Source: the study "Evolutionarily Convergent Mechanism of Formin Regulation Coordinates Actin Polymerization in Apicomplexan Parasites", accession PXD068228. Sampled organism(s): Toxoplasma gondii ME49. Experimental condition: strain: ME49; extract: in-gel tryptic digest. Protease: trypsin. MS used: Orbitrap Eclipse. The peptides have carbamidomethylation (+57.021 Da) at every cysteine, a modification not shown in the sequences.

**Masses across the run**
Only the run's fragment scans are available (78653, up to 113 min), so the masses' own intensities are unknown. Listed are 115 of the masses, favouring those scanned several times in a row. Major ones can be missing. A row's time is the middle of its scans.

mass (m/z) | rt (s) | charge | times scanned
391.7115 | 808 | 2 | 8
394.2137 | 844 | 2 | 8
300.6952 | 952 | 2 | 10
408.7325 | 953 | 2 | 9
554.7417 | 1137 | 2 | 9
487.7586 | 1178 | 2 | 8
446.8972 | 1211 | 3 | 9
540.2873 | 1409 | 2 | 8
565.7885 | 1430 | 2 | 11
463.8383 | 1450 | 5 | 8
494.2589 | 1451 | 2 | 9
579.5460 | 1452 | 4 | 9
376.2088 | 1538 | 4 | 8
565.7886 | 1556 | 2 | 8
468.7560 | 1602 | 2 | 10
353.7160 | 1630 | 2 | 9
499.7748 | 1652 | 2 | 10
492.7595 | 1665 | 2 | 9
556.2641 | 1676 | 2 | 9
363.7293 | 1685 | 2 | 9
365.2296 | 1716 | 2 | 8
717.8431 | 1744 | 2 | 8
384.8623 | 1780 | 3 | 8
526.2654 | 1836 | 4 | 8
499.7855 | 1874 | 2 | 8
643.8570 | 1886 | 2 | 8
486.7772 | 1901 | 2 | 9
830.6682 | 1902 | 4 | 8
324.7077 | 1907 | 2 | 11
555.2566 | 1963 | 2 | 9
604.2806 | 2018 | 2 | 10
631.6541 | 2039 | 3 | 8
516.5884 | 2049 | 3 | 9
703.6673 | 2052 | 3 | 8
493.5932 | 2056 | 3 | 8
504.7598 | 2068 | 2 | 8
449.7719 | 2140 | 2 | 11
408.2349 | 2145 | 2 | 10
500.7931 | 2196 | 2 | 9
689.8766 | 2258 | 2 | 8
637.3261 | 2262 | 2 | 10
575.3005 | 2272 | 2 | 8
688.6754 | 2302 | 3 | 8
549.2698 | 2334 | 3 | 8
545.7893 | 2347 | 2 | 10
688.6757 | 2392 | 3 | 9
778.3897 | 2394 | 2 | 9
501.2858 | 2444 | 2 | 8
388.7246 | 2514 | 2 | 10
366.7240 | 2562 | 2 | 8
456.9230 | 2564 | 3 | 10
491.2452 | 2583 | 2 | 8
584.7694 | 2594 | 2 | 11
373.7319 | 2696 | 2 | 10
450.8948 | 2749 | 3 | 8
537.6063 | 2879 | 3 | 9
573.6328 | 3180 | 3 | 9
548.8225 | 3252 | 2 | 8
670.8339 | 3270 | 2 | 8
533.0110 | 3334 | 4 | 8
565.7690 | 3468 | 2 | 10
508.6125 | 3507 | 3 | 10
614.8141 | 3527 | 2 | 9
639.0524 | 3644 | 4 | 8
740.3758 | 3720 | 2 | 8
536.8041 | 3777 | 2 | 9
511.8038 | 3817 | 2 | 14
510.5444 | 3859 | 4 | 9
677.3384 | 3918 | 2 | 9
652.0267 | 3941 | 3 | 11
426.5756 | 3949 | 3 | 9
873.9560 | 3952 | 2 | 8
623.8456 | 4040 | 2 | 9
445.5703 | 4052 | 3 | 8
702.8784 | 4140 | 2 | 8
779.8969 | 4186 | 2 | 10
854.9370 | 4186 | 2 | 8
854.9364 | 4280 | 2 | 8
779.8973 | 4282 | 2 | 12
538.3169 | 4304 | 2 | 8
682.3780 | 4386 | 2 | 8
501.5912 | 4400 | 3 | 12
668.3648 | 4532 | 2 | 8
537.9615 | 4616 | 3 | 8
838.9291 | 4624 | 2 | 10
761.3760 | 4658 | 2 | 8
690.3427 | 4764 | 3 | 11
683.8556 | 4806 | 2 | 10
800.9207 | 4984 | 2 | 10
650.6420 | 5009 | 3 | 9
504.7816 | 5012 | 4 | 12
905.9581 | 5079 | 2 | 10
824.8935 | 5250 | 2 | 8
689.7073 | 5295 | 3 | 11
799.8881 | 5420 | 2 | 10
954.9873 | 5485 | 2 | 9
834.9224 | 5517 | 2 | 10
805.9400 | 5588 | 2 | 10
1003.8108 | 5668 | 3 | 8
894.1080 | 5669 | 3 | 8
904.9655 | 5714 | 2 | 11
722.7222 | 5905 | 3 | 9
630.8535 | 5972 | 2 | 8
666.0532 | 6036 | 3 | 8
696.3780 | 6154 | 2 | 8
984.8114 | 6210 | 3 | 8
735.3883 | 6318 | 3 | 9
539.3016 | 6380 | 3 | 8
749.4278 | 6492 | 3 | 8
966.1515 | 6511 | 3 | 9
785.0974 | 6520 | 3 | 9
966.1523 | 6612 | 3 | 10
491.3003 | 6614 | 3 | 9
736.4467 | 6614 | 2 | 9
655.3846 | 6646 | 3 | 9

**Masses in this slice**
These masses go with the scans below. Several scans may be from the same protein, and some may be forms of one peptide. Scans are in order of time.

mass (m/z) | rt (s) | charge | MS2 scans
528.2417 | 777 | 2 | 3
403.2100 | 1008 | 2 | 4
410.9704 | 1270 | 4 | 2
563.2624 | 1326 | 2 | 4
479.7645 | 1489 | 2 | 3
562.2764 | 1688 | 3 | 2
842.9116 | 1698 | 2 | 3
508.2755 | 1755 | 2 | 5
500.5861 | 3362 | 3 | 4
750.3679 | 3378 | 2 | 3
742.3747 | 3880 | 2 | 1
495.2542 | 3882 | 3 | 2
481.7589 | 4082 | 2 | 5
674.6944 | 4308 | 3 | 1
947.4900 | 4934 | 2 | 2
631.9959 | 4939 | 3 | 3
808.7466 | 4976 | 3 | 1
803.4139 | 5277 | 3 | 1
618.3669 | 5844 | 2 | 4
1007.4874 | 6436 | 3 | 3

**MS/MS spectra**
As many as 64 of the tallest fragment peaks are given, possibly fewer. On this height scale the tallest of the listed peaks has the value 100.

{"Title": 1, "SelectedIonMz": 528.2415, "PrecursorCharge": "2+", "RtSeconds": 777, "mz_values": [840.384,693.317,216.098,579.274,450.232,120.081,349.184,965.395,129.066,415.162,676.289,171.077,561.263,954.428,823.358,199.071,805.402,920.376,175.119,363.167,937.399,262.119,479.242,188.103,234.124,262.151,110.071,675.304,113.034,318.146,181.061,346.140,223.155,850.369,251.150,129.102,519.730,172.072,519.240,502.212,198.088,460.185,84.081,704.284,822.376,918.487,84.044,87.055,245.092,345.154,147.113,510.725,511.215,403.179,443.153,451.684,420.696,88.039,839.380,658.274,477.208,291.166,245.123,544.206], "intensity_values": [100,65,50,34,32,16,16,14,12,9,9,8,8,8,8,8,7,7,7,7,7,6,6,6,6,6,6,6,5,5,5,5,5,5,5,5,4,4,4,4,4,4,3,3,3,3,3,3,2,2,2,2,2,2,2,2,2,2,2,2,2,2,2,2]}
Proposed peptide: TNFNETSSR
Match confidence: 99%
Explained peaks:
84.044,imm(E-H2O)
87.055,imm(N)
120.081,imm(F)
175.119,y(1)
188.103,a(2)
198.088,b(2)-H2O
199.071,b(2)-NH3
216.098,b(2)
234.124,internal NF-CO
245.123,y(2)-NH3
262.119,internal NF
262.151,y(2)
345.154,b(3)-H2O
346.140,b(3)-NH3
349.184,y(3)
363.167,b(3)
420.696,y(7)²⁺
450.232,y(4)
460.185,b(4)-NH3
477.208,b(4)
519.240,precursor-H2O²⁺
519.730,precursor-NH3²⁺
561.263,y(5)-H2O
579.274,y(5)
675.304,y(6)-H2O
676.289,y(6)-NH3
693.317,y(6)
822.376,y(7)-H2O
823.358,y(7)-NH3
840.384,y(7)
937.399,y(8)-NH3
954.428,y(8)

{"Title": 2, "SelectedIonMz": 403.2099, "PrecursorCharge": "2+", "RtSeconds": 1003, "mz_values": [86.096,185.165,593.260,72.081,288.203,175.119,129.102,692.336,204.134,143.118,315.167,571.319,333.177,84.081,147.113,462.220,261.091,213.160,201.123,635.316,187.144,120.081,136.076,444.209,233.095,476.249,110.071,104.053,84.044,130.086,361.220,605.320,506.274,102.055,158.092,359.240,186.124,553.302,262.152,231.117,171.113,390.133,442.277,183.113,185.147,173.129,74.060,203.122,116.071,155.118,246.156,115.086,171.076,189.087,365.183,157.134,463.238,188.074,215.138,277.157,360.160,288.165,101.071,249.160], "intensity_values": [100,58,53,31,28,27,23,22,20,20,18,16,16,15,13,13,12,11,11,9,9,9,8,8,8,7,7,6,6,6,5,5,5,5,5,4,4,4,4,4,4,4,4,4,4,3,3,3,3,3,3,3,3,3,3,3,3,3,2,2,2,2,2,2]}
Proposed peptide: LVMEEGK
Match confidence: 99%
Explained peaks:
72.081,imm(V)
84.044,imm(E-H2O)
84.081,imm(K-NH3)
86.096,imm(L/I)
102.055,imm(E)
104.053,imm(M)
129.102,y(1)-H2O
130.086,y(1)-NH3
147.113,y(1)
185.165,a(2)
186.124,y(2)-H2O
203.122,internal VM-CO
204.134,y(2)
213.160,b(2)
231.117,internal VM
233.095,internal ME-CO
261.091,internal ME
315.167,y(3)-H2O
333.177,y(3)
360.160,internal VME
390.133,internal MEE
444.209,y(4)-H2O
462.220,y(4)
593.260,y(5)

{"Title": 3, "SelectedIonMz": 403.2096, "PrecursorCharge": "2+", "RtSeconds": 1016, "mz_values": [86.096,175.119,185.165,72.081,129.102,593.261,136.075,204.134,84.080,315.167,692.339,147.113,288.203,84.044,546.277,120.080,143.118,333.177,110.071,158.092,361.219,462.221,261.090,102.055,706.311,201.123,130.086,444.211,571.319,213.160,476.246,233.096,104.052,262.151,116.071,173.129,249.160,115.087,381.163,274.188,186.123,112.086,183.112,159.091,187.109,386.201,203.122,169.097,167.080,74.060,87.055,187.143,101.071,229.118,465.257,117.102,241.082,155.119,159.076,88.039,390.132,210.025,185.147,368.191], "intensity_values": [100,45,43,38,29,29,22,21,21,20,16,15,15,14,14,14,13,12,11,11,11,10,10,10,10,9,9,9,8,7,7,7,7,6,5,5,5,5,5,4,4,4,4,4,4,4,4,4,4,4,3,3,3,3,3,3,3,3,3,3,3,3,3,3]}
The same precursor as scan 2 and at about the same time. Shared peaks include that scan's b(2), y(1), y(2), y(3), y(4) and y(5).
Proposed peptide: LVMEEGK
Match confidence: 99%
Explained peaks:
72.081,imm(V)
84.044,imm(E-H2O)
84.080,imm(K-NH3)
86.096,imm(L/I)
102.055,imm(E)
104.052,imm(M)
129.102,y(1)-H2O
130.086,y(1)-NH3
147.113,y(1)
185.165,a(2)
186.123,y(2)-H2O
187.109,y(2)-NH3
204.134,y(2)
213.160,b(2)
233.096,internal ME-CO
261.090,internal ME
315.167,y(3)-H2O
333.177,y(3)
390.132,internal MEE
444.211,y(4)-H2O
462.221,y(4)
593.261,y(5)

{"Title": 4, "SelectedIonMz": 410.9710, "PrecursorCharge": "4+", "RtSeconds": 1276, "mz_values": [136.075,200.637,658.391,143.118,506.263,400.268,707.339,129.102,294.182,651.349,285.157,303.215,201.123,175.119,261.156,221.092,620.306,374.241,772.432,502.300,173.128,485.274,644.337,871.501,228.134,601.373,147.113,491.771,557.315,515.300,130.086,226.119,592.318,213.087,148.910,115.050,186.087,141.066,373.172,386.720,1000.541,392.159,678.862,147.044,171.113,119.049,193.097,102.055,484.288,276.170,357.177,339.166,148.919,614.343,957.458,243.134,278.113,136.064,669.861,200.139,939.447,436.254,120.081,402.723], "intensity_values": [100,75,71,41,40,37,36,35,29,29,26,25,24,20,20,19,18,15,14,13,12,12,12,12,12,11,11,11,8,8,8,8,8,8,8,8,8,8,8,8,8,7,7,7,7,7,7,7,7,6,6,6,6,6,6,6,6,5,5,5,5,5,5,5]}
Proposed peptide: GGAVENLEVKEDPKR
Match confidence: 99%
Explained peaks:
102.055,imm(E)
115.050,b(2)
175.119,y(1)
186.087,b(3)
200.637,y(3)²⁺
228.134,internal GAV
285.157,b(4)
303.215,y(2)
339.166,internal ENL-H2O
357.177,internal ENL
373.172,internal KED
386.720,y(6)²⁺
400.268,y(3)
436.254,y(7)²⁺
491.771,y(8)-H2O²⁺
515.300,y(4)
557.315,y(9)²⁺
614.343,y(10)²⁺
644.337,y(5)
669.861,y(11)-H2O²⁺
678.862,y(11)²⁺
772.432,y(6)
871.501,y(7)
1000.541,y(8)

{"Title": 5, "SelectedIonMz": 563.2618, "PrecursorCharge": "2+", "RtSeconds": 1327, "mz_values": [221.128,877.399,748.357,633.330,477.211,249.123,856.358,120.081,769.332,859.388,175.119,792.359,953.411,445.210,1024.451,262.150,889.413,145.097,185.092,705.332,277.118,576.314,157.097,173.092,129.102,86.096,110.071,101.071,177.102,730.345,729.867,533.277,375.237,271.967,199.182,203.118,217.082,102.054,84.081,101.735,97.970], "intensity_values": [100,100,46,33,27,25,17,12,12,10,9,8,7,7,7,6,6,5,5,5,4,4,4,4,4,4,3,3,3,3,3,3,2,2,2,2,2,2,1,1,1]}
Proposed peptide: TFEDGSNISR
Match confidence: 99%
Explained peaks:
86.096,imm(L/I)
102.054,imm(E)
120.081,imm(F)
175.119,y(1)
221.128,a(2)
249.123,b(2)
262.150,y(2)
277.118,internal FE
375.237,y(3)
576.314,y(5)
633.330,y(6)
730.345,y(7)-H2O
748.357,y(7)
859.388,y(8)-H2O
877.399,y(8)

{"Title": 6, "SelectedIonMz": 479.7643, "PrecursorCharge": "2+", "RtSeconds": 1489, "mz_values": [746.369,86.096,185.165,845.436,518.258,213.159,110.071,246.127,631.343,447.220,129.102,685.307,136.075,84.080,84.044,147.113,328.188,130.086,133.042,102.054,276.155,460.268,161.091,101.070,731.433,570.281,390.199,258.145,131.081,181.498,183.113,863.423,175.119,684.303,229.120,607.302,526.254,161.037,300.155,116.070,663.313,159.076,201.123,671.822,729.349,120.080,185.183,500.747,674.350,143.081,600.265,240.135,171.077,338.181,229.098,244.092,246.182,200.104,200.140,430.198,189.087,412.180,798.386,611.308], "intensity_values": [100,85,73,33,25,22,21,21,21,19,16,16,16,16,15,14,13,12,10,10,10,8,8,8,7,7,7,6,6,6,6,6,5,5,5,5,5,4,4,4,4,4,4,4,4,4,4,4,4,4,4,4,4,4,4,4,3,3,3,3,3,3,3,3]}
Proposed peptide: IVDLAGNEK
Match confidence: 99%
Explained peaks:
84.044,imm(E-H2O)
84.080,imm(K-NH3)
86.096,imm(L/I)
102.054,imm(E)
129.102,y(1)-H2O
130.086,y(1)-NH3
147.113,y(1)
185.165,a(2)
201.123,internal DL-CO
213.159,b(2)
229.120,internal DL
244.092,internal NE
258.145,y(2)-H2O
276.155,y(2)
300.155,internal DLA
328.188,b(3)
390.199,y(3)
430.198,y(4)-NH3
447.220,y(4)
518.258,y(5)
631.343,y(6)
729.349,y(7)-NH3
746.369,y(7)
845.436,y(8)

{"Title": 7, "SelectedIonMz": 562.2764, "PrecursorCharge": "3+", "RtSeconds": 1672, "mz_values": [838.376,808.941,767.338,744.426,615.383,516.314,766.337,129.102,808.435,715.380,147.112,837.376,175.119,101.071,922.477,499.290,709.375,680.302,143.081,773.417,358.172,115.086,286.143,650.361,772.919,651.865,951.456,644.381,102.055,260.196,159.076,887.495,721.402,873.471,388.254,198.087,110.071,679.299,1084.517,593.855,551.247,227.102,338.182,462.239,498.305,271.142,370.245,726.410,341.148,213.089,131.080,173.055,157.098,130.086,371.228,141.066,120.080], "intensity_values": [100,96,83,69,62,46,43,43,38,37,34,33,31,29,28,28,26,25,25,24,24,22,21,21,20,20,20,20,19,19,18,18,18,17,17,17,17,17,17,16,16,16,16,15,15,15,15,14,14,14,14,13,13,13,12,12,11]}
Proposed peptide: AAQSPENNEEVQQLK
Match confidence: 99%
Explained peaks:
101.071,imm(Q)
102.055,imm(E)
115.086,a(2)
129.102,y(1)-H2O
130.086,y(1)-NH3
143.081,b(2)
147.112,y(1)
260.196,y(2)
271.142,b(3)
341.148,b(4)-NH3
358.172,b(4)
370.245,y(3)-H2O
371.228,y(3)-NH3
388.254,y(3)
498.305,y(4)-H2O
499.290,y(4)-NH3
516.314,y(4)
615.383,y(5)
680.302,b(7)-H2O
726.410,y(6)-H2O
744.426,y(6)
873.471,y(7)
1084.517,y(9)-NH3

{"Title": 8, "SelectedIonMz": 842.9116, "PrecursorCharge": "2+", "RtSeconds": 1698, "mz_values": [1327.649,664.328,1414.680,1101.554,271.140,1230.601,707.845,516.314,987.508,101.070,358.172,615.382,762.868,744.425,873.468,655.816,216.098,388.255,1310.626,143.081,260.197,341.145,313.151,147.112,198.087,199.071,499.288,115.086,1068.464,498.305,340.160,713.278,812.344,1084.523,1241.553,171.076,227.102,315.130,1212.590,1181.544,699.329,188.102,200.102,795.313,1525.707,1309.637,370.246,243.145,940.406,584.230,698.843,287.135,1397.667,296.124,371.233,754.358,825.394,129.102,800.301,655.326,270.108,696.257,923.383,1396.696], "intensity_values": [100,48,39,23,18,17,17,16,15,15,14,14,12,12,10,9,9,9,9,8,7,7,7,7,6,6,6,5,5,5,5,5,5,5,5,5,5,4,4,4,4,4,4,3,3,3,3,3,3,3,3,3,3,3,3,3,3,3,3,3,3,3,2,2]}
Same neutral mass as scan 7, at another charge and at about the same time. Shared peaks include scan 7's b(4), y(1), y(2), y(3), y(4), y(5), y(6) and y(7).
Proposed peptide: AAQSPENNEEVQQLK
Match confidence: 99%
Explained peaks:
101.070,imm(Q)
115.086,a(2)
129.102,y(1)-H2O
143.081,b(2)
147.112,y(1)
188.102,internal QS-CO
198.087,internal QS-H2O
200.102,internal AQ
216.098,internal QS
227.102,internal PE
243.145,a(3)
260.197,y(2)
271.140,b(3)
287.135,internal AQS
313.151,internal QSP
340.160,b(4)-H2O
341.145,b(4)-NH3
358.172,b(4)
370.246,y(3)-H2O
371.233,y(3)-NH3
388.255,y(3)
498.305,y(4)-H2O
499.288,y(4)-NH3
516.314,y(4)
584.230,internal PENNE
615.382,y(5)
655.326,y(11)-H2O²⁺
655.816,y(11)-NH3²⁺
664.328,y(11)²⁺
698.843,y(12)-H2O²⁺
699.329,y(12)-NH3²⁺
707.845,y(12)²⁺
713.278,internal PENNEE
744.425,y(6)
762.868,y(13)-H2O²⁺
873.468,y(7)
923.383,b(9)-H2O
987.508,y(8)
1084.523,y(9)-NH3
1101.554,y(9)
1212.590,y(10)-H2O
1230.601,y(10)
1309.637,y(11)-H2O
1310.626,y(11)-NH3
1327.649,y(11)
1414.680,y(12)
1525.707,y(13)-NH3

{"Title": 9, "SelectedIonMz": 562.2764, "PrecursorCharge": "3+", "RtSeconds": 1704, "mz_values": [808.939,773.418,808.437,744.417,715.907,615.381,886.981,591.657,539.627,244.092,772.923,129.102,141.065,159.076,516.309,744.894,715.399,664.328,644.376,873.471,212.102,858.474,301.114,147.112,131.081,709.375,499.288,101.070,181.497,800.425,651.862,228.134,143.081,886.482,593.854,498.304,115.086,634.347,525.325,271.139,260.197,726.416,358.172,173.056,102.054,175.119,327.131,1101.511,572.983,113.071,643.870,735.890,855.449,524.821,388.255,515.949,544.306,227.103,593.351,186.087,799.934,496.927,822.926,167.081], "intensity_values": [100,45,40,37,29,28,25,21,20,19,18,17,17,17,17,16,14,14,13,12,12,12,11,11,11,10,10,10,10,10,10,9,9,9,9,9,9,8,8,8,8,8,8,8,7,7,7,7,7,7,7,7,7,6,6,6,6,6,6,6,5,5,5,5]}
Same precursor as scan 7. Recurring here: that scan's b(4), y(1), y(2), y(3), y(4), y(5), y(6) and y(7).
Proposed peptide: AAQSPENNEEVQQLK
Match confidence: 99%
Explained peaks:
101.070,imm(Q)
102.054,imm(E)
115.086,a(2)
129.102,y(1)-H2O
143.081,b(2)
147.112,y(1)
260.197,y(2)
271.139,b(3)
358.172,b(4)
388.255,y(3)
498.304,y(4)-H2O
499.288,y(4)-NH3
516.309,y(4)
615.381,y(5)
664.328,y(11)²⁺
726.416,y(6)-H2O
744.417,y(6)
855.449,y(7)-H2O
873.471,y(7)

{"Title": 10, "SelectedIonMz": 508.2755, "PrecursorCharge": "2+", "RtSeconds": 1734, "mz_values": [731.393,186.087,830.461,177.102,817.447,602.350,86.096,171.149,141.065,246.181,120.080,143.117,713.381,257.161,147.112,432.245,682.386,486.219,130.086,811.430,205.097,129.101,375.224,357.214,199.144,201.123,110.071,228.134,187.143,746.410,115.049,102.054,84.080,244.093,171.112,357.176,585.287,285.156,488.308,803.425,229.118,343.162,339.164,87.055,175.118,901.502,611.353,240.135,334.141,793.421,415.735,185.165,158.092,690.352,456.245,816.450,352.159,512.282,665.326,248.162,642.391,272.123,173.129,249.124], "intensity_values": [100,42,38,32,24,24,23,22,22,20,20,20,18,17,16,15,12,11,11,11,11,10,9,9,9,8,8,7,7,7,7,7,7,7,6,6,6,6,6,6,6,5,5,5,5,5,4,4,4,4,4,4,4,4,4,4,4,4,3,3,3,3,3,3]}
Compared with scan 4, this peptide measures about 625.32 Da lighter. Shared peaks include that scan's b(2), b(3) and b(4). Moved by the same mass: scan 4's y(6) to 147.112 (y(1) here), y(7) to 246.181 (y(2) here), y(8) to 375.224 (y(3) here).
Proposed peptide: GGAVENLEVK
Match confidence: 99%
Explained peaks:
84.080,imm(K-NH3)
86.096,imm(L/I)
87.055,a(2)
102.054,imm(E)
115.049,b(2)
129.101,y(1)-H2O
130.086,y(1)-NH3
143.117,internal AV-CO
147.112,y(1)
158.092,a(3)
171.112,internal AV
186.087,b(3)
201.123,internal VE-CO
228.134,internal NL
229.118,internal VE
244.093,internal EN
246.181,y(2)
257.161,a(4)
285.156,b(4)
339.164,internal ENL-H2O
343.162,internal VEN
357.176,internal ENL
357.214,y(3)-H2O
375.224,y(3)
415.735,y(7)²⁺
456.245,internal VENL
486.219,internal ENLE
488.308,y(4)
602.350,y(5)
713.381,y(6)-H2O
731.393,y(6)
830.461,y(7)
901.502,y(8)

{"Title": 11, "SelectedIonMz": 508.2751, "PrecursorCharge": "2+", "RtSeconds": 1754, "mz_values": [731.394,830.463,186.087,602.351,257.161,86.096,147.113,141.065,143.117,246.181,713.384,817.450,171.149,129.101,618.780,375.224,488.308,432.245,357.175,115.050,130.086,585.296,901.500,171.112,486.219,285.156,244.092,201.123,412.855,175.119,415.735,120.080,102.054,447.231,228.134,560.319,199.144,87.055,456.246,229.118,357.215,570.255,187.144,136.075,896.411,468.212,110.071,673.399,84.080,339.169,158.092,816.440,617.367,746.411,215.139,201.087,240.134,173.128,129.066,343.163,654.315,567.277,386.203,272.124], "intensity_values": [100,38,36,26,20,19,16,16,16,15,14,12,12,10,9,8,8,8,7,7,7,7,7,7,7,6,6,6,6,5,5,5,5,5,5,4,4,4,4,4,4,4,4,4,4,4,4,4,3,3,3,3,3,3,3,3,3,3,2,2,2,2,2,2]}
The same precursor as scan 10 and at about the same time. Shared peaks include scan 10's y(2), y(3), y(4), y(5), y(6), y(7), y(7)²⁺ and y(8).
Proposed peptide: GGAVENLEVK
Match confidence: 99%
Explained peaks:
84.080,imm(K-NH3)
86.096,imm(L/I)
87.055,a(2)
102.054,imm(E)
115.050,b(2)
129.066,internal GA
129.101,y(1)-H2O
130.086,y(1)-NH3
143.117,internal AV-CO
147.113,y(1)
158.092,a(3)
171.112,internal AV
186.087,b(3)
201.123,internal VE-CO
228.134,internal NL
229.118,internal VE
244.092,internal EN
246.181,y(2)
257.161,a(4)
285.156,b(4)
339.169,internal ENL-H2O
343.163,internal VEN
357.175,internal ENL
357.215,y(3)-H2O
375.224,y(3)
415.735,y(7)²⁺
456.246,internal VENL
486.219,internal ENLE
488.308,y(4)
602.351,y(5)
713.384,y(6)-H2O
731.394,y(6)
830.463,y(7)
901.500,y(8)

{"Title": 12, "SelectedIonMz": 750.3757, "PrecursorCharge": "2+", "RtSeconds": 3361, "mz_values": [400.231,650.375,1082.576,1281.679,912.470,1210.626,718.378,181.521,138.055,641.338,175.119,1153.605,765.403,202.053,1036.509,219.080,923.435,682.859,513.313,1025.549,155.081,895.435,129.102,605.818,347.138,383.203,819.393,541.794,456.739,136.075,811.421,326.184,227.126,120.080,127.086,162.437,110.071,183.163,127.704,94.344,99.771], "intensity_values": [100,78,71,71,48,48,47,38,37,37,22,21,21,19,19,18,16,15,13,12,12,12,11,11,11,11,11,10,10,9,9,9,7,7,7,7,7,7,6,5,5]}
Proposed peptide: AM[Oxidation]AGAGLFDHLPQR
Match confidence: 99%
Explained peaks:
110.071,imm(H)
120.080,imm(F)
155.081,b(2)-CH4SO
175.119,y(1)
219.080,b(2)
347.138,b(4)
383.203,y(3)-NH3
400.231,y(3)
456.739,y(7)²⁺
513.313,y(4)
541.794,y(9)²⁺
605.818,y(11)²⁺
641.338,y(12)²⁺
650.375,y(5)
718.378,precursor-CH4SO²⁺
765.403,y(6)
895.435,y(7)-NH3
912.470,y(7)
923.435,b(10)-CH4SO
1025.549,y(8)
1082.576,y(9)
1153.605,y(10)
1210.626,y(11)
1281.679,y(12)

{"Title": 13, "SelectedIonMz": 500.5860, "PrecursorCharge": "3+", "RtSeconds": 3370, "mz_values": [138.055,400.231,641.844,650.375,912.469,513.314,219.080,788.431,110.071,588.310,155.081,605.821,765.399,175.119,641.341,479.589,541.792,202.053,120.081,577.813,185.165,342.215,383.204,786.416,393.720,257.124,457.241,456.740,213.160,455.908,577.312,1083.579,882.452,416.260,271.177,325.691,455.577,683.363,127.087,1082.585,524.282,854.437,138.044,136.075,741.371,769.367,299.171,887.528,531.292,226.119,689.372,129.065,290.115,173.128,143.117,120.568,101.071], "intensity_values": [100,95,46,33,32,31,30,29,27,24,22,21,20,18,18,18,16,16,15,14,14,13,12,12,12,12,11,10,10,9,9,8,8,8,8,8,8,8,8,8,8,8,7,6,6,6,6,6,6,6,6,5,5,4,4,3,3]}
The same neutral mass as scan 12, at another charge and at about the same time. Shared peaks include that scan's y(5), y(6), y(7), y(7)²⁺, y(9), y(9)²⁺, y(11)²⁺ and y(12)²⁺.
Proposed peptide: AM[Oxidation]AGAGLFDHLPQR
Match confidence: 99%
Explained peaks:
101.071,imm(Q)
110.071,imm(H)
120.081,imm(F)
129.065,internal AG
155.081,b(2)-CH4SO
175.119,y(1)
219.080,b(2)
226.119,b(3)-CH4SO
257.124,internal AGAG
290.115,b(3)
299.171,internal GAGL
325.691,y(5)²⁺
383.204,y(6)²⁺
400.231,y(3)
456.740,y(7)²⁺
457.241,y(7)²⁺ 13C
513.314,y(4)
524.282,b(7)-CH4SO
541.792,y(9)²⁺
577.312,y(10)²⁺
605.821,y(11)²⁺
641.341,y(12)²⁺
650.375,y(5)
765.399,y(6)
912.469,y(7)
1082.585,y(9)

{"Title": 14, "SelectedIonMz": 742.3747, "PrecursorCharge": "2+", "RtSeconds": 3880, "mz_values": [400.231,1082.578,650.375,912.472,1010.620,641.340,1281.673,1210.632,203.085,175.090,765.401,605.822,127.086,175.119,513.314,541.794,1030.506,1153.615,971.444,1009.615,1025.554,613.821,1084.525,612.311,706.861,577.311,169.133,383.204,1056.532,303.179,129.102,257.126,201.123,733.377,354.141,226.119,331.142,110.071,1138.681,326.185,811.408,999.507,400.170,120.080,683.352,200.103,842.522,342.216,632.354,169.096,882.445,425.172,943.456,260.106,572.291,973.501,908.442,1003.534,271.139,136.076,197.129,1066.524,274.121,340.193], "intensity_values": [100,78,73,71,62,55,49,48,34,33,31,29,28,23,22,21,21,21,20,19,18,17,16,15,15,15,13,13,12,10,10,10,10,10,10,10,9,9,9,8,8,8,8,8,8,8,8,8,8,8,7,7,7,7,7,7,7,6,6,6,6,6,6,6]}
Against scan 13, this peptide measures about 16.00 Da lighter. Recurring here: that scan's y(5), y(6), y(7), y(9), y(9)²⁺, y(10)²⁺, y(11)²⁺ and y(12)²⁺. Shifted by that mass: that scan's b(2) to 203.085, b(3) to 274.121.
Proposed peptide: AMAGAGLFDHLPQR
Match confidence: 99%
Explained peaks:
110.071,imm(H)
120.080,imm(F)
175.090,a(2)
175.119,y(1)
200.103,internal AGA
203.085,b(2)
226.119,internal PQ
257.126,internal AGAG
260.106,internal MAG
274.121,b(3)
303.179,y(2)
331.142,b(4)
383.204,y(3)-NH3
400.231,y(3)
513.314,y(4)
541.794,y(9)²⁺
572.291,b(7)
577.311,y(10)²⁺
605.822,y(11)²⁺
641.340,y(12)²⁺
650.375,y(5)
706.861,y(13)²⁺
733.377,precursor-H2O²⁺
765.401,y(6)
912.472,y(7)
971.444,b(10)
1025.554,y(8)
1056.532,a(11)
1066.524,b(11)-H2O
1082.578,y(9)
1084.525,b(11)
1153.615,y(10)
1210.632,y(11)
1281.673,y(12)

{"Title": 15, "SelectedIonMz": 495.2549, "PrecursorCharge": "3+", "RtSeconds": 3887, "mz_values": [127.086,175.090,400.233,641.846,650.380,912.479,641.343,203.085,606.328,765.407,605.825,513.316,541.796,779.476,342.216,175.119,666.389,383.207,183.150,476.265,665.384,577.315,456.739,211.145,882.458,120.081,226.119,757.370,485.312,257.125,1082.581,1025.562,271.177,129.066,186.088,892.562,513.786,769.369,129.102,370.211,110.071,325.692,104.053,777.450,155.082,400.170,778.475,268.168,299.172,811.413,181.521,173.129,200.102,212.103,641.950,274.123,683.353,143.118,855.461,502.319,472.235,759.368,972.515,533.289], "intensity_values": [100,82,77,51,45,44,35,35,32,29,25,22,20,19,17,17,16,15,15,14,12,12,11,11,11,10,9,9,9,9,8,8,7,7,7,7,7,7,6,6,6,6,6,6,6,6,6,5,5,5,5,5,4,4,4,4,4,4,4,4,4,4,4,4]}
The same neutral mass as scan 14, in a different charge state and at about the same time. Shared peaks include scan 14's y(6), y(7), y(8), y(9), y(9)²⁺, y(10)²⁺, y(11)²⁺ and y(12)²⁺.
Proposed peptide: AMAGAGLFDHLPQR
Match confidence: 99%
Explained peaks:
104.053,imm(M)
110.071,imm(H)
120.081,imm(F)
129.066,internal AG
175.090,a(2)
175.119,y(1)
183.150,internal LP-CO
186.088,internal GAG
203.085,b(2)
211.145,internal LP
226.119,internal PQ
257.125,internal AGAG
274.123,b(3)
299.172,internal GAGL
325.692,y(5)²⁺
383.207,y(6)²⁺
400.233,y(3)
456.739,y(7)²⁺
476.265,internal HLPQ
513.316,y(4)
541.796,y(9)²⁺
577.315,y(10)²⁺
605.825,y(11)²⁺
606.328,y(11)²⁺ 13C
641.343,y(12)²⁺
641.846,y(12)²⁺ 13C
650.380,y(5)
765.407,y(6)
912.479,y(7)
1025.562,y(8)
1082.581,y(9)

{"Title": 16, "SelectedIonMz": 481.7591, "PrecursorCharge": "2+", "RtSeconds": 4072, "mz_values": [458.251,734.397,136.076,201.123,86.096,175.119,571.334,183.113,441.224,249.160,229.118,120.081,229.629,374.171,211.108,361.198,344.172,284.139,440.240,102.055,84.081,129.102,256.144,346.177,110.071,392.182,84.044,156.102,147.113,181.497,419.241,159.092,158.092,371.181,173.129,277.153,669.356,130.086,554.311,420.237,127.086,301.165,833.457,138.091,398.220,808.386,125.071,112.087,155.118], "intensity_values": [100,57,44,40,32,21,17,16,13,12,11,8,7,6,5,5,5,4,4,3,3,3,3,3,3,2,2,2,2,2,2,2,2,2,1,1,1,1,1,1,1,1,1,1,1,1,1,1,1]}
Proposed peptide: EVYIPWR
Match confidence: 99%
Explained peaks:
84.044,imm(E-H2O)
86.096,imm(L/I)
102.055,a(1)
112.087,imm(R-NH3)
136.076,imm(Y)
158.092,y(1)-NH3
159.092,imm(W)
175.119,y(1)
201.123,a(2)
211.108,b(2)-H2O
229.118,b(2)
249.160,internal YI-CO
256.144,internal PW-CO
277.153,internal YI
284.139,internal PW
344.172,y(2)-NH3
361.198,y(2)
374.171,b(3)-H2O
392.182,b(3)
440.240,y(3)-H2O
441.224,y(3)-NH3
458.251,y(3)
554.311,y(4)-NH3
571.334,y(4)
734.397,y(5)

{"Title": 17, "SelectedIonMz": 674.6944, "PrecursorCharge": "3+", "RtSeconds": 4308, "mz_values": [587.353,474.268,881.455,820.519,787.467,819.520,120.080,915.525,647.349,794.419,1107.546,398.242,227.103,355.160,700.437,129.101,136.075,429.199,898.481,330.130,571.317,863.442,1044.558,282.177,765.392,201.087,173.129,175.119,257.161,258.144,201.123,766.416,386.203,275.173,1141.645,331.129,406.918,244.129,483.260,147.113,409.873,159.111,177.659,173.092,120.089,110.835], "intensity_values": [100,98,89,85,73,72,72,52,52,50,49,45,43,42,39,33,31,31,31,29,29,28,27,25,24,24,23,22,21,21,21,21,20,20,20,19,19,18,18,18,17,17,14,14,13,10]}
Proposed peptide: KVSANFFSPEQSLIAQQK
Match confidence: 99%
Explained peaks:
120.080,imm(F)
129.101,y(1)-H2O
147.113,y(1)
173.129,internal SL-CO
201.123,internal SL
227.103,internal PE
257.161,y(2)-H2O
258.144,y(2)-NH3
275.173,y(2)
355.160,internal PEQ
386.203,y(3)-NH3
474.268,y(4)
483.260,b(5)-NH3
571.317,y(10)²⁺
587.353,y(5)
647.349,b(6)
700.437,y(6)
787.467,y(7)
794.419,b(7)
863.442,b(8)-H2O
881.455,b(8)
915.525,y(8)
1044.558,y(9)
1107.546,b(10)

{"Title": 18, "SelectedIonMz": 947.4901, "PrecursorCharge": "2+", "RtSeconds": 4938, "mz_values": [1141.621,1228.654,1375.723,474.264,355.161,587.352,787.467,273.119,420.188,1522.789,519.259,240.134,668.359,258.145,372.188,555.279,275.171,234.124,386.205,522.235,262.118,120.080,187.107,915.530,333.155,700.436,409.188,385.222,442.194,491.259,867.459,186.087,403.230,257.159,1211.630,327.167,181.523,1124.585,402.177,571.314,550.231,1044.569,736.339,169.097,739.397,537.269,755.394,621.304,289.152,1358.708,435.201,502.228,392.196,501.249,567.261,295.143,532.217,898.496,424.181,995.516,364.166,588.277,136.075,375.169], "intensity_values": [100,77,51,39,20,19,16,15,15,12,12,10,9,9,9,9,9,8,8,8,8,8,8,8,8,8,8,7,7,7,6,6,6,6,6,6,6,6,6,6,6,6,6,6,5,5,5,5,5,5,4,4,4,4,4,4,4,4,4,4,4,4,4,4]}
Relative to scan 17, this peptide measures about 128.10 Da lighter. Recurring here: that scan's y(2), y(4), y(5), y(6), y(7), y(8), y(9) and y(10)²⁺. Moved by the same mass: that scan's b(6) to 519.259 (b(5) here).
Proposed peptide: VSANFFSPEQSLIAQQK
Match confidence: 99%
Explained peaks:
120.080,imm(F)
169.097,b(2)-H2O
186.087,internal AN
187.107,b(2)
234.124,internal NF-CO
240.134,b(3)-H2O
257.159,y(2)-H2O
258.145,b(3)
262.118,internal NF
273.119,internal SAN
275.171,y(2)
295.143,internal FF
333.155,internal ANF
355.161,b(4)-NH3
372.188,b(4)
385.222,y(3)-H2O
386.205,y(3)-NH3
403.230,y(3)
409.188,internal NFF
420.188,internal SANF
442.194,internal SPEQ
474.264,y(4)
491.259,a(5)
501.249,b(5)-H2O
502.228,b(5)-NH3
519.259,b(5)
555.279,internal PEQSL
571.314,y(10)²⁺
587.352,y(5)
668.359,internal PEQSLI
700.436,y(6)
787.467,y(7)
898.496,y(8)-NH3
915.530,y(8)
1044.569,y(9)
1124.585,y(10)-NH3
1141.621,y(10)
1211.630,y(11)-NH3
1228.654,y(11)
1358.708,y(12)-NH3
1375.723,y(12)
1522.789,y(13)

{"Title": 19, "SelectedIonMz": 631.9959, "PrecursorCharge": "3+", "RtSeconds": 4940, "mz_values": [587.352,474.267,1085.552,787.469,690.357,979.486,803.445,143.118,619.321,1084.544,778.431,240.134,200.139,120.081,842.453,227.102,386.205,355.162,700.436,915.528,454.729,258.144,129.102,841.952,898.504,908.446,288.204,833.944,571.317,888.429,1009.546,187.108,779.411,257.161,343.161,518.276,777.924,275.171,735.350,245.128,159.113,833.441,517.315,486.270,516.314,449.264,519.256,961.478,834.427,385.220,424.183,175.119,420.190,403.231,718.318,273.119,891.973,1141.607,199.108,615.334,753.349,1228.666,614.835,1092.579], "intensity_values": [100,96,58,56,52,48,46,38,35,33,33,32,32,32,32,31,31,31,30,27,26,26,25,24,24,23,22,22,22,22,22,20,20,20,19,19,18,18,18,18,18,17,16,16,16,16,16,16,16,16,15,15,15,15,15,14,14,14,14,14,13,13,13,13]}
Same neutral mass as scan 18, in a different charge state and at about the same time. The peaks in common include that scan's y(4), y(5), y(6), y(7), y(8), y(10), y(10)²⁺ and y(11).
Proposed peptide: VSANFFSPEQSLIAQQK
Match confidence: 99%
Explained peaks:
120.081,imm(F)
129.102,y(1)-H2O
159.113,a(2)
187.108,b(2)
199.108,internal PE-CO
227.102,internal PE
240.134,b(3)-H2O
257.161,y(2)-H2O
258.144,b(3)
273.119,internal SAN
275.171,y(2)
355.162,b(4)-NH3
385.220,y(3)-H2O
386.205,y(3)-NH3
403.231,y(3)
420.190,internal SANF
449.264,y(8)-H2O²⁺
474.267,y(4)
519.256,b(5)
571.317,y(10)²⁺
587.352,y(5)
614.835,y(11)²⁺
615.334,y(11)²⁺ 13C
700.436,y(6)
735.350,b(7)-H2O
753.349,b(7)
787.469,y(7)
898.504,y(8)-NH3
915.528,y(8)
1141.607,y(10)
1228.666,y(11)

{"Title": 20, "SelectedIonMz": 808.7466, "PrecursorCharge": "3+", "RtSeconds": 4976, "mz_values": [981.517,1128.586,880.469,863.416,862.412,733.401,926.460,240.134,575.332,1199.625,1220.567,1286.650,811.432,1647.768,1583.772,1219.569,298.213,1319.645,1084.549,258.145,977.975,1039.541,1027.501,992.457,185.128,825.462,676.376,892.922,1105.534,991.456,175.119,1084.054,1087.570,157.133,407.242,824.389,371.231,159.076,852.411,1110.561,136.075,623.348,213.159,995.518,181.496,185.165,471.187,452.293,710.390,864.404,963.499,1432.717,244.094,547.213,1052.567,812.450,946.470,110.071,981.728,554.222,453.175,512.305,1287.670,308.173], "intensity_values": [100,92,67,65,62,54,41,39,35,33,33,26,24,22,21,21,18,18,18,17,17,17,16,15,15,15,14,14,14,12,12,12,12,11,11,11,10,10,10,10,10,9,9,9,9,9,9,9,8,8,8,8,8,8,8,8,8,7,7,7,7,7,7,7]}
Proposed peptide: ASVLVAVHPSNM[Oxidation]YLDTSFSTLR
Match confidence: 99%
Explained peaks:
110.071,imm(H)
136.075,imm(Y)
159.076,b(2)
175.119,y(1)
240.134,b(3)-H2O
258.145,b(3)
308.173,internal AVH
371.231,b(4)
407.242,internal VAVH
452.293,b(5)-H2O
623.348,y(5)
710.390,y(6)
811.432,y(7)
824.389,y(14)²⁺
892.922,y(15)²⁺
926.460,y(8)
977.975,y(17)²⁺
1027.501,y(18)²⁺
1039.541,y(9)
1084.054,y(19)²⁺
1084.549,y(19)²⁺ 13C
1583.772,y(14)-CH4SO
1647.768,y(14)
Likely also present: ADGSSAFTFGTPVGFR/2 at m/z 808.89, with b(3) 244.094, y(5) 575.332, y(6) 676.376, y(7) 733.401, y(8) 880.469, y(9) 981.517, y(10) 1128.586, y(11) 1199.625, y(12) 1286.650

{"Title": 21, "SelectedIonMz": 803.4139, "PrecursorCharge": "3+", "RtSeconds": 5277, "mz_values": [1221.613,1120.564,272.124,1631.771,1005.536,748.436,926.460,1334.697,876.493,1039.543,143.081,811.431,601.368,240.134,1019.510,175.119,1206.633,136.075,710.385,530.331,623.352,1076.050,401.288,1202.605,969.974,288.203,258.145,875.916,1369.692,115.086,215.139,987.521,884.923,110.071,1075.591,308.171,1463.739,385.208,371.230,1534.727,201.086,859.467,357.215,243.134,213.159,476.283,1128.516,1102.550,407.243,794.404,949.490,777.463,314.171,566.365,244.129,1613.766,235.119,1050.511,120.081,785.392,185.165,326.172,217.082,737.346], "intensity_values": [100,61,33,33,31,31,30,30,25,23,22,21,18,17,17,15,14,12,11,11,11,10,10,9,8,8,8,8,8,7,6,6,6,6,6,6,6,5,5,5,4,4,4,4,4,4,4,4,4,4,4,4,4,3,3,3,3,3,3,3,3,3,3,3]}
Compared with scan 20, this peptide measures about 16.00 Da lighter. Recurring here: scan 20's b(3), b(4), y(1), y(5), y(6), y(7), y(8) and y(9). Shifted by that mass, divided by the ion's charge: that scan's y(14) to 1631.771, y(15)²⁺ to 884.923, y(17)²⁺ to 969.974, y(18)²⁺ to 1019.510, y(19)²⁺ to 1076.050.
Proposed peptide: ASVLVAVHPSNMYLDTSFSTLR
Match confidence: 99%
Explained peaks:
110.071,imm(H)
120.081,imm(F)
136.075,imm(Y)
175.119,y(1)
240.134,b(3)-H2O
258.145,b(3)
288.203,y(2)
308.171,internal AVH
371.230,b(4)
407.243,internal VAVH
476.283,y(4)
623.352,y(5)
710.385,y(6)
777.463,b(8)
794.404,y(7)-NH3
811.431,y(7)
875.916,y(15)-H2O²⁺
884.923,y(15)²⁺
926.460,y(8)
969.974,y(17)²⁺
1019.510,y(18)²⁺
1039.543,y(9)
1075.591,b(11)
1076.050,y(19)²⁺
1202.605,y(10)
1206.633,b(12)
1369.692,b(13)
1534.727,y(13)
1613.766,y(14)-H2O
1631.771,y(14)
Likely also present: AAELTDEQFAELLR/2 at m/z 803.41, with b(2) 143.081, b(3) 272.124, b(4) 385.208, y(3) 401.288, y(4) 530.331, y(5) 601.368, y(6) 748.436, y(7) 876.493, y(8) 1005.536, y(9) 1120.564, y(10) 1221.613, y(11) 1334.697, y(12) 1463.739

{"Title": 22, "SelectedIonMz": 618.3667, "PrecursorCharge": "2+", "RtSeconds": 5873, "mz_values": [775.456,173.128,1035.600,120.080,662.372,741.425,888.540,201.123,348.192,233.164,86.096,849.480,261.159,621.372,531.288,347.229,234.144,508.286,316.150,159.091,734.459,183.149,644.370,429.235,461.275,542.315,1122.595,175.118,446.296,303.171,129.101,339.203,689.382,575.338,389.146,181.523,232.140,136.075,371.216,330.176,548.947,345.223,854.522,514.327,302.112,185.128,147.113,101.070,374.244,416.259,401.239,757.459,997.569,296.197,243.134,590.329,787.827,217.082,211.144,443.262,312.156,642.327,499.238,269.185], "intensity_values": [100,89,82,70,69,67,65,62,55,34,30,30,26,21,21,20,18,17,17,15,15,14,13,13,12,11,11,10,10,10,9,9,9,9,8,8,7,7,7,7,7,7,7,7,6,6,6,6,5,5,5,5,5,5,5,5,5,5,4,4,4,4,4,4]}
Proposed peptide: SLFLLSEVISK
Match confidence: 99%
Explained peaks:
86.096,imm(L/I)
120.080,imm(F)
129.101,y(1)-H2O
147.113,y(1)
173.128,a(2)
201.123,b(2)
217.082,internal SE
233.164,internal LF-CO
234.144,y(2)
261.159,internal LF
316.150,internal SEV
330.176,b(3)-H2O
347.229,y(3)
348.192,b(3)
374.244,internal LFL
429.235,internal LSEV
443.262,b(4)-H2O
446.296,y(4)
461.275,b(4)
575.338,y(5)
662.372,y(6)
775.456,y(7)
888.540,y(8)
1035.600,y(9)

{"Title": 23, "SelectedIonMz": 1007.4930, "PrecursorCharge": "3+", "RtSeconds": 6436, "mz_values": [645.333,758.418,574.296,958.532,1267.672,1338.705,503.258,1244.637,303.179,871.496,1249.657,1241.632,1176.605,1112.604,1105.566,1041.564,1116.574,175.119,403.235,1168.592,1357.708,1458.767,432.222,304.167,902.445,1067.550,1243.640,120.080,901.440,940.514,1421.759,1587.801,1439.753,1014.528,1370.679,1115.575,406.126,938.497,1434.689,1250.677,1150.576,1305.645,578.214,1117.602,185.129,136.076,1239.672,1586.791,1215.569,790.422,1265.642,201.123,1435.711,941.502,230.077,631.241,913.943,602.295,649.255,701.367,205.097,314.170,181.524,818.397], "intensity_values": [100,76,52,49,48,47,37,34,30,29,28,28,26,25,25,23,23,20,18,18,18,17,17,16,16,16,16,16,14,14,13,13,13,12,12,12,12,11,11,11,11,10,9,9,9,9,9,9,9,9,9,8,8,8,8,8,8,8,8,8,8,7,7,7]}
Proposed peptide: GFVVVGLHEETVATM[Oxidation]EEAM[Oxidation]SLIAAAEQR
Match confidence: 99%
Explained peaks:
120.080,imm(F)
175.119,y(1)
201.123,internal TV
205.097,b(2)
303.179,y(2)
304.167,b(3)
403.235,b(4)
406.126,internal M[Oxidation]EE
432.222,y(3)
503.258,y(4)
574.296,y(5)
645.333,y(6)
758.418,y(7)
871.496,y(8)
913.943,b(17)-H2O²⁺
940.514,y(9)-H2O
941.502,y(9)-NH3
958.532,y(9)
1041.564,y(10)-CH4SO
1067.550,b(10)
1105.566,y(10)
1112.604,y(11)-CH4SO
1150.576,b(11)-H2O
1168.592,b(11)
1176.605,y(11)
1239.672,a(12)
1249.657,b(12)-H2O
1267.672,b(12)
1305.645,y(12)
1338.705,b(13)
1421.759,b(14)-H2O
1434.689,y(13)
1439.753,b(14)
1586.791,b(15)
1587.801,b(15) 13C
Likely also present: LAELETLQTLAEVTYYR/2 at m/z 1007.03, with b(2) 185.129, b(3) 314.170, y(4) 602.295, y(7) 901.440, y(8) 1014.528, y(9) 1115.575, y(10) 1243.640

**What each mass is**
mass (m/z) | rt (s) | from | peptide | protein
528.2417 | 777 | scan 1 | TNFNETSSR | Kinesin heavy chain, putative (A0A125YU28)
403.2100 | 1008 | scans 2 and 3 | LVMEEGK | Kinesin heavy chain, putative (A0A125YU28)
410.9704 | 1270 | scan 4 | GGAVENLEVKEDPKR | Kinesin heavy chain, putative (A0A125YU28)
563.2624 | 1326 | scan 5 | TFEDGSNISR | Kinesin heavy chain, putative (A0A125YU28)
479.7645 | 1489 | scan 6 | IVDLAGNEK | Kinesin heavy chain, putative (A0A125YU28)
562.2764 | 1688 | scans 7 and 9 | AAQSPENNEEVQQLK | Kinesin heavy chain, putative (A0A125YU28)
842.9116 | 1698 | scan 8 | AAQSPENNEEVQQLK | Kinesin heavy chain, putative (A0A125YU28)
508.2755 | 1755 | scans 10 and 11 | GGAVENLEVK | Kinesin heavy chain, putative (A0A125YU28)
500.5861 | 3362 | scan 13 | AM[Oxidation]AGAGLFDHLPQR | Kinesin heavy chain, putative (A0A125YU28)
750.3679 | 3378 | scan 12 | AM[Oxidation]AGAGLFDHLPQR | Kinesin heavy chain, putative (A0A125YU28)
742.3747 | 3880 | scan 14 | AMAGAGLFDHLPQR | Kinesin heavy chain, putative (A0A125YU28)
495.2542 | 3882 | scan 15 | AMAGAGLFDHLPQR | Kinesin heavy chain, putative (A0A125YU28)
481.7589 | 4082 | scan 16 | EVYIPWR | Kinesin heavy chain, putative (A0A125YU28)
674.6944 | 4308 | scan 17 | KVSANFFSPEQSLIAQQK | Kinesin heavy chain, putative (A0A125YU28)
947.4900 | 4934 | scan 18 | VSANFFSPEQSLIAQQK | Kinesin heavy chain, putative (A0A125YU28)
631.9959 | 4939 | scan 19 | VSANFFSPEQSLIAQQK | Kinesin heavy chain, putative (A0A125YU28)
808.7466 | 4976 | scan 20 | ASVLVAVHPSNM[Oxidation]YLDTSFSTLR | Kinesin heavy chain, putative (A0A125YU28)
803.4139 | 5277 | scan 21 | ASVLVAVHPSNMYLDTSFSTLR | Kinesin heavy chain, putative (A0A125YU28)
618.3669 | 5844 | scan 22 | SLFLLSEVISK | Kinesin heavy chain, putative (A0A125YU28)
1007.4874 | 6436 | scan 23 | GFVVVGLHEETVATM[Oxidation]EEAM[Oxidation]SLIAAAEQR | Kinesin heavy chain, putative (A0A125YU28)

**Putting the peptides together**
- Scans 1, 2, 3, 4, 5, 6, 7, 8, 9, 10, 11, 12, 13, 14, 15, 16, 17, 18, 19, 20, 21, 22 and 23: 14 peptides of Kinesin heavy chain, putative (TGME49_273560, A0A125YU28). These scans cover residues 241-283, 289-297, 311-320, 326-334, 347-353, 358-368, 387-393, 411-432, 443-460 and 472-500 of its 1641 residues.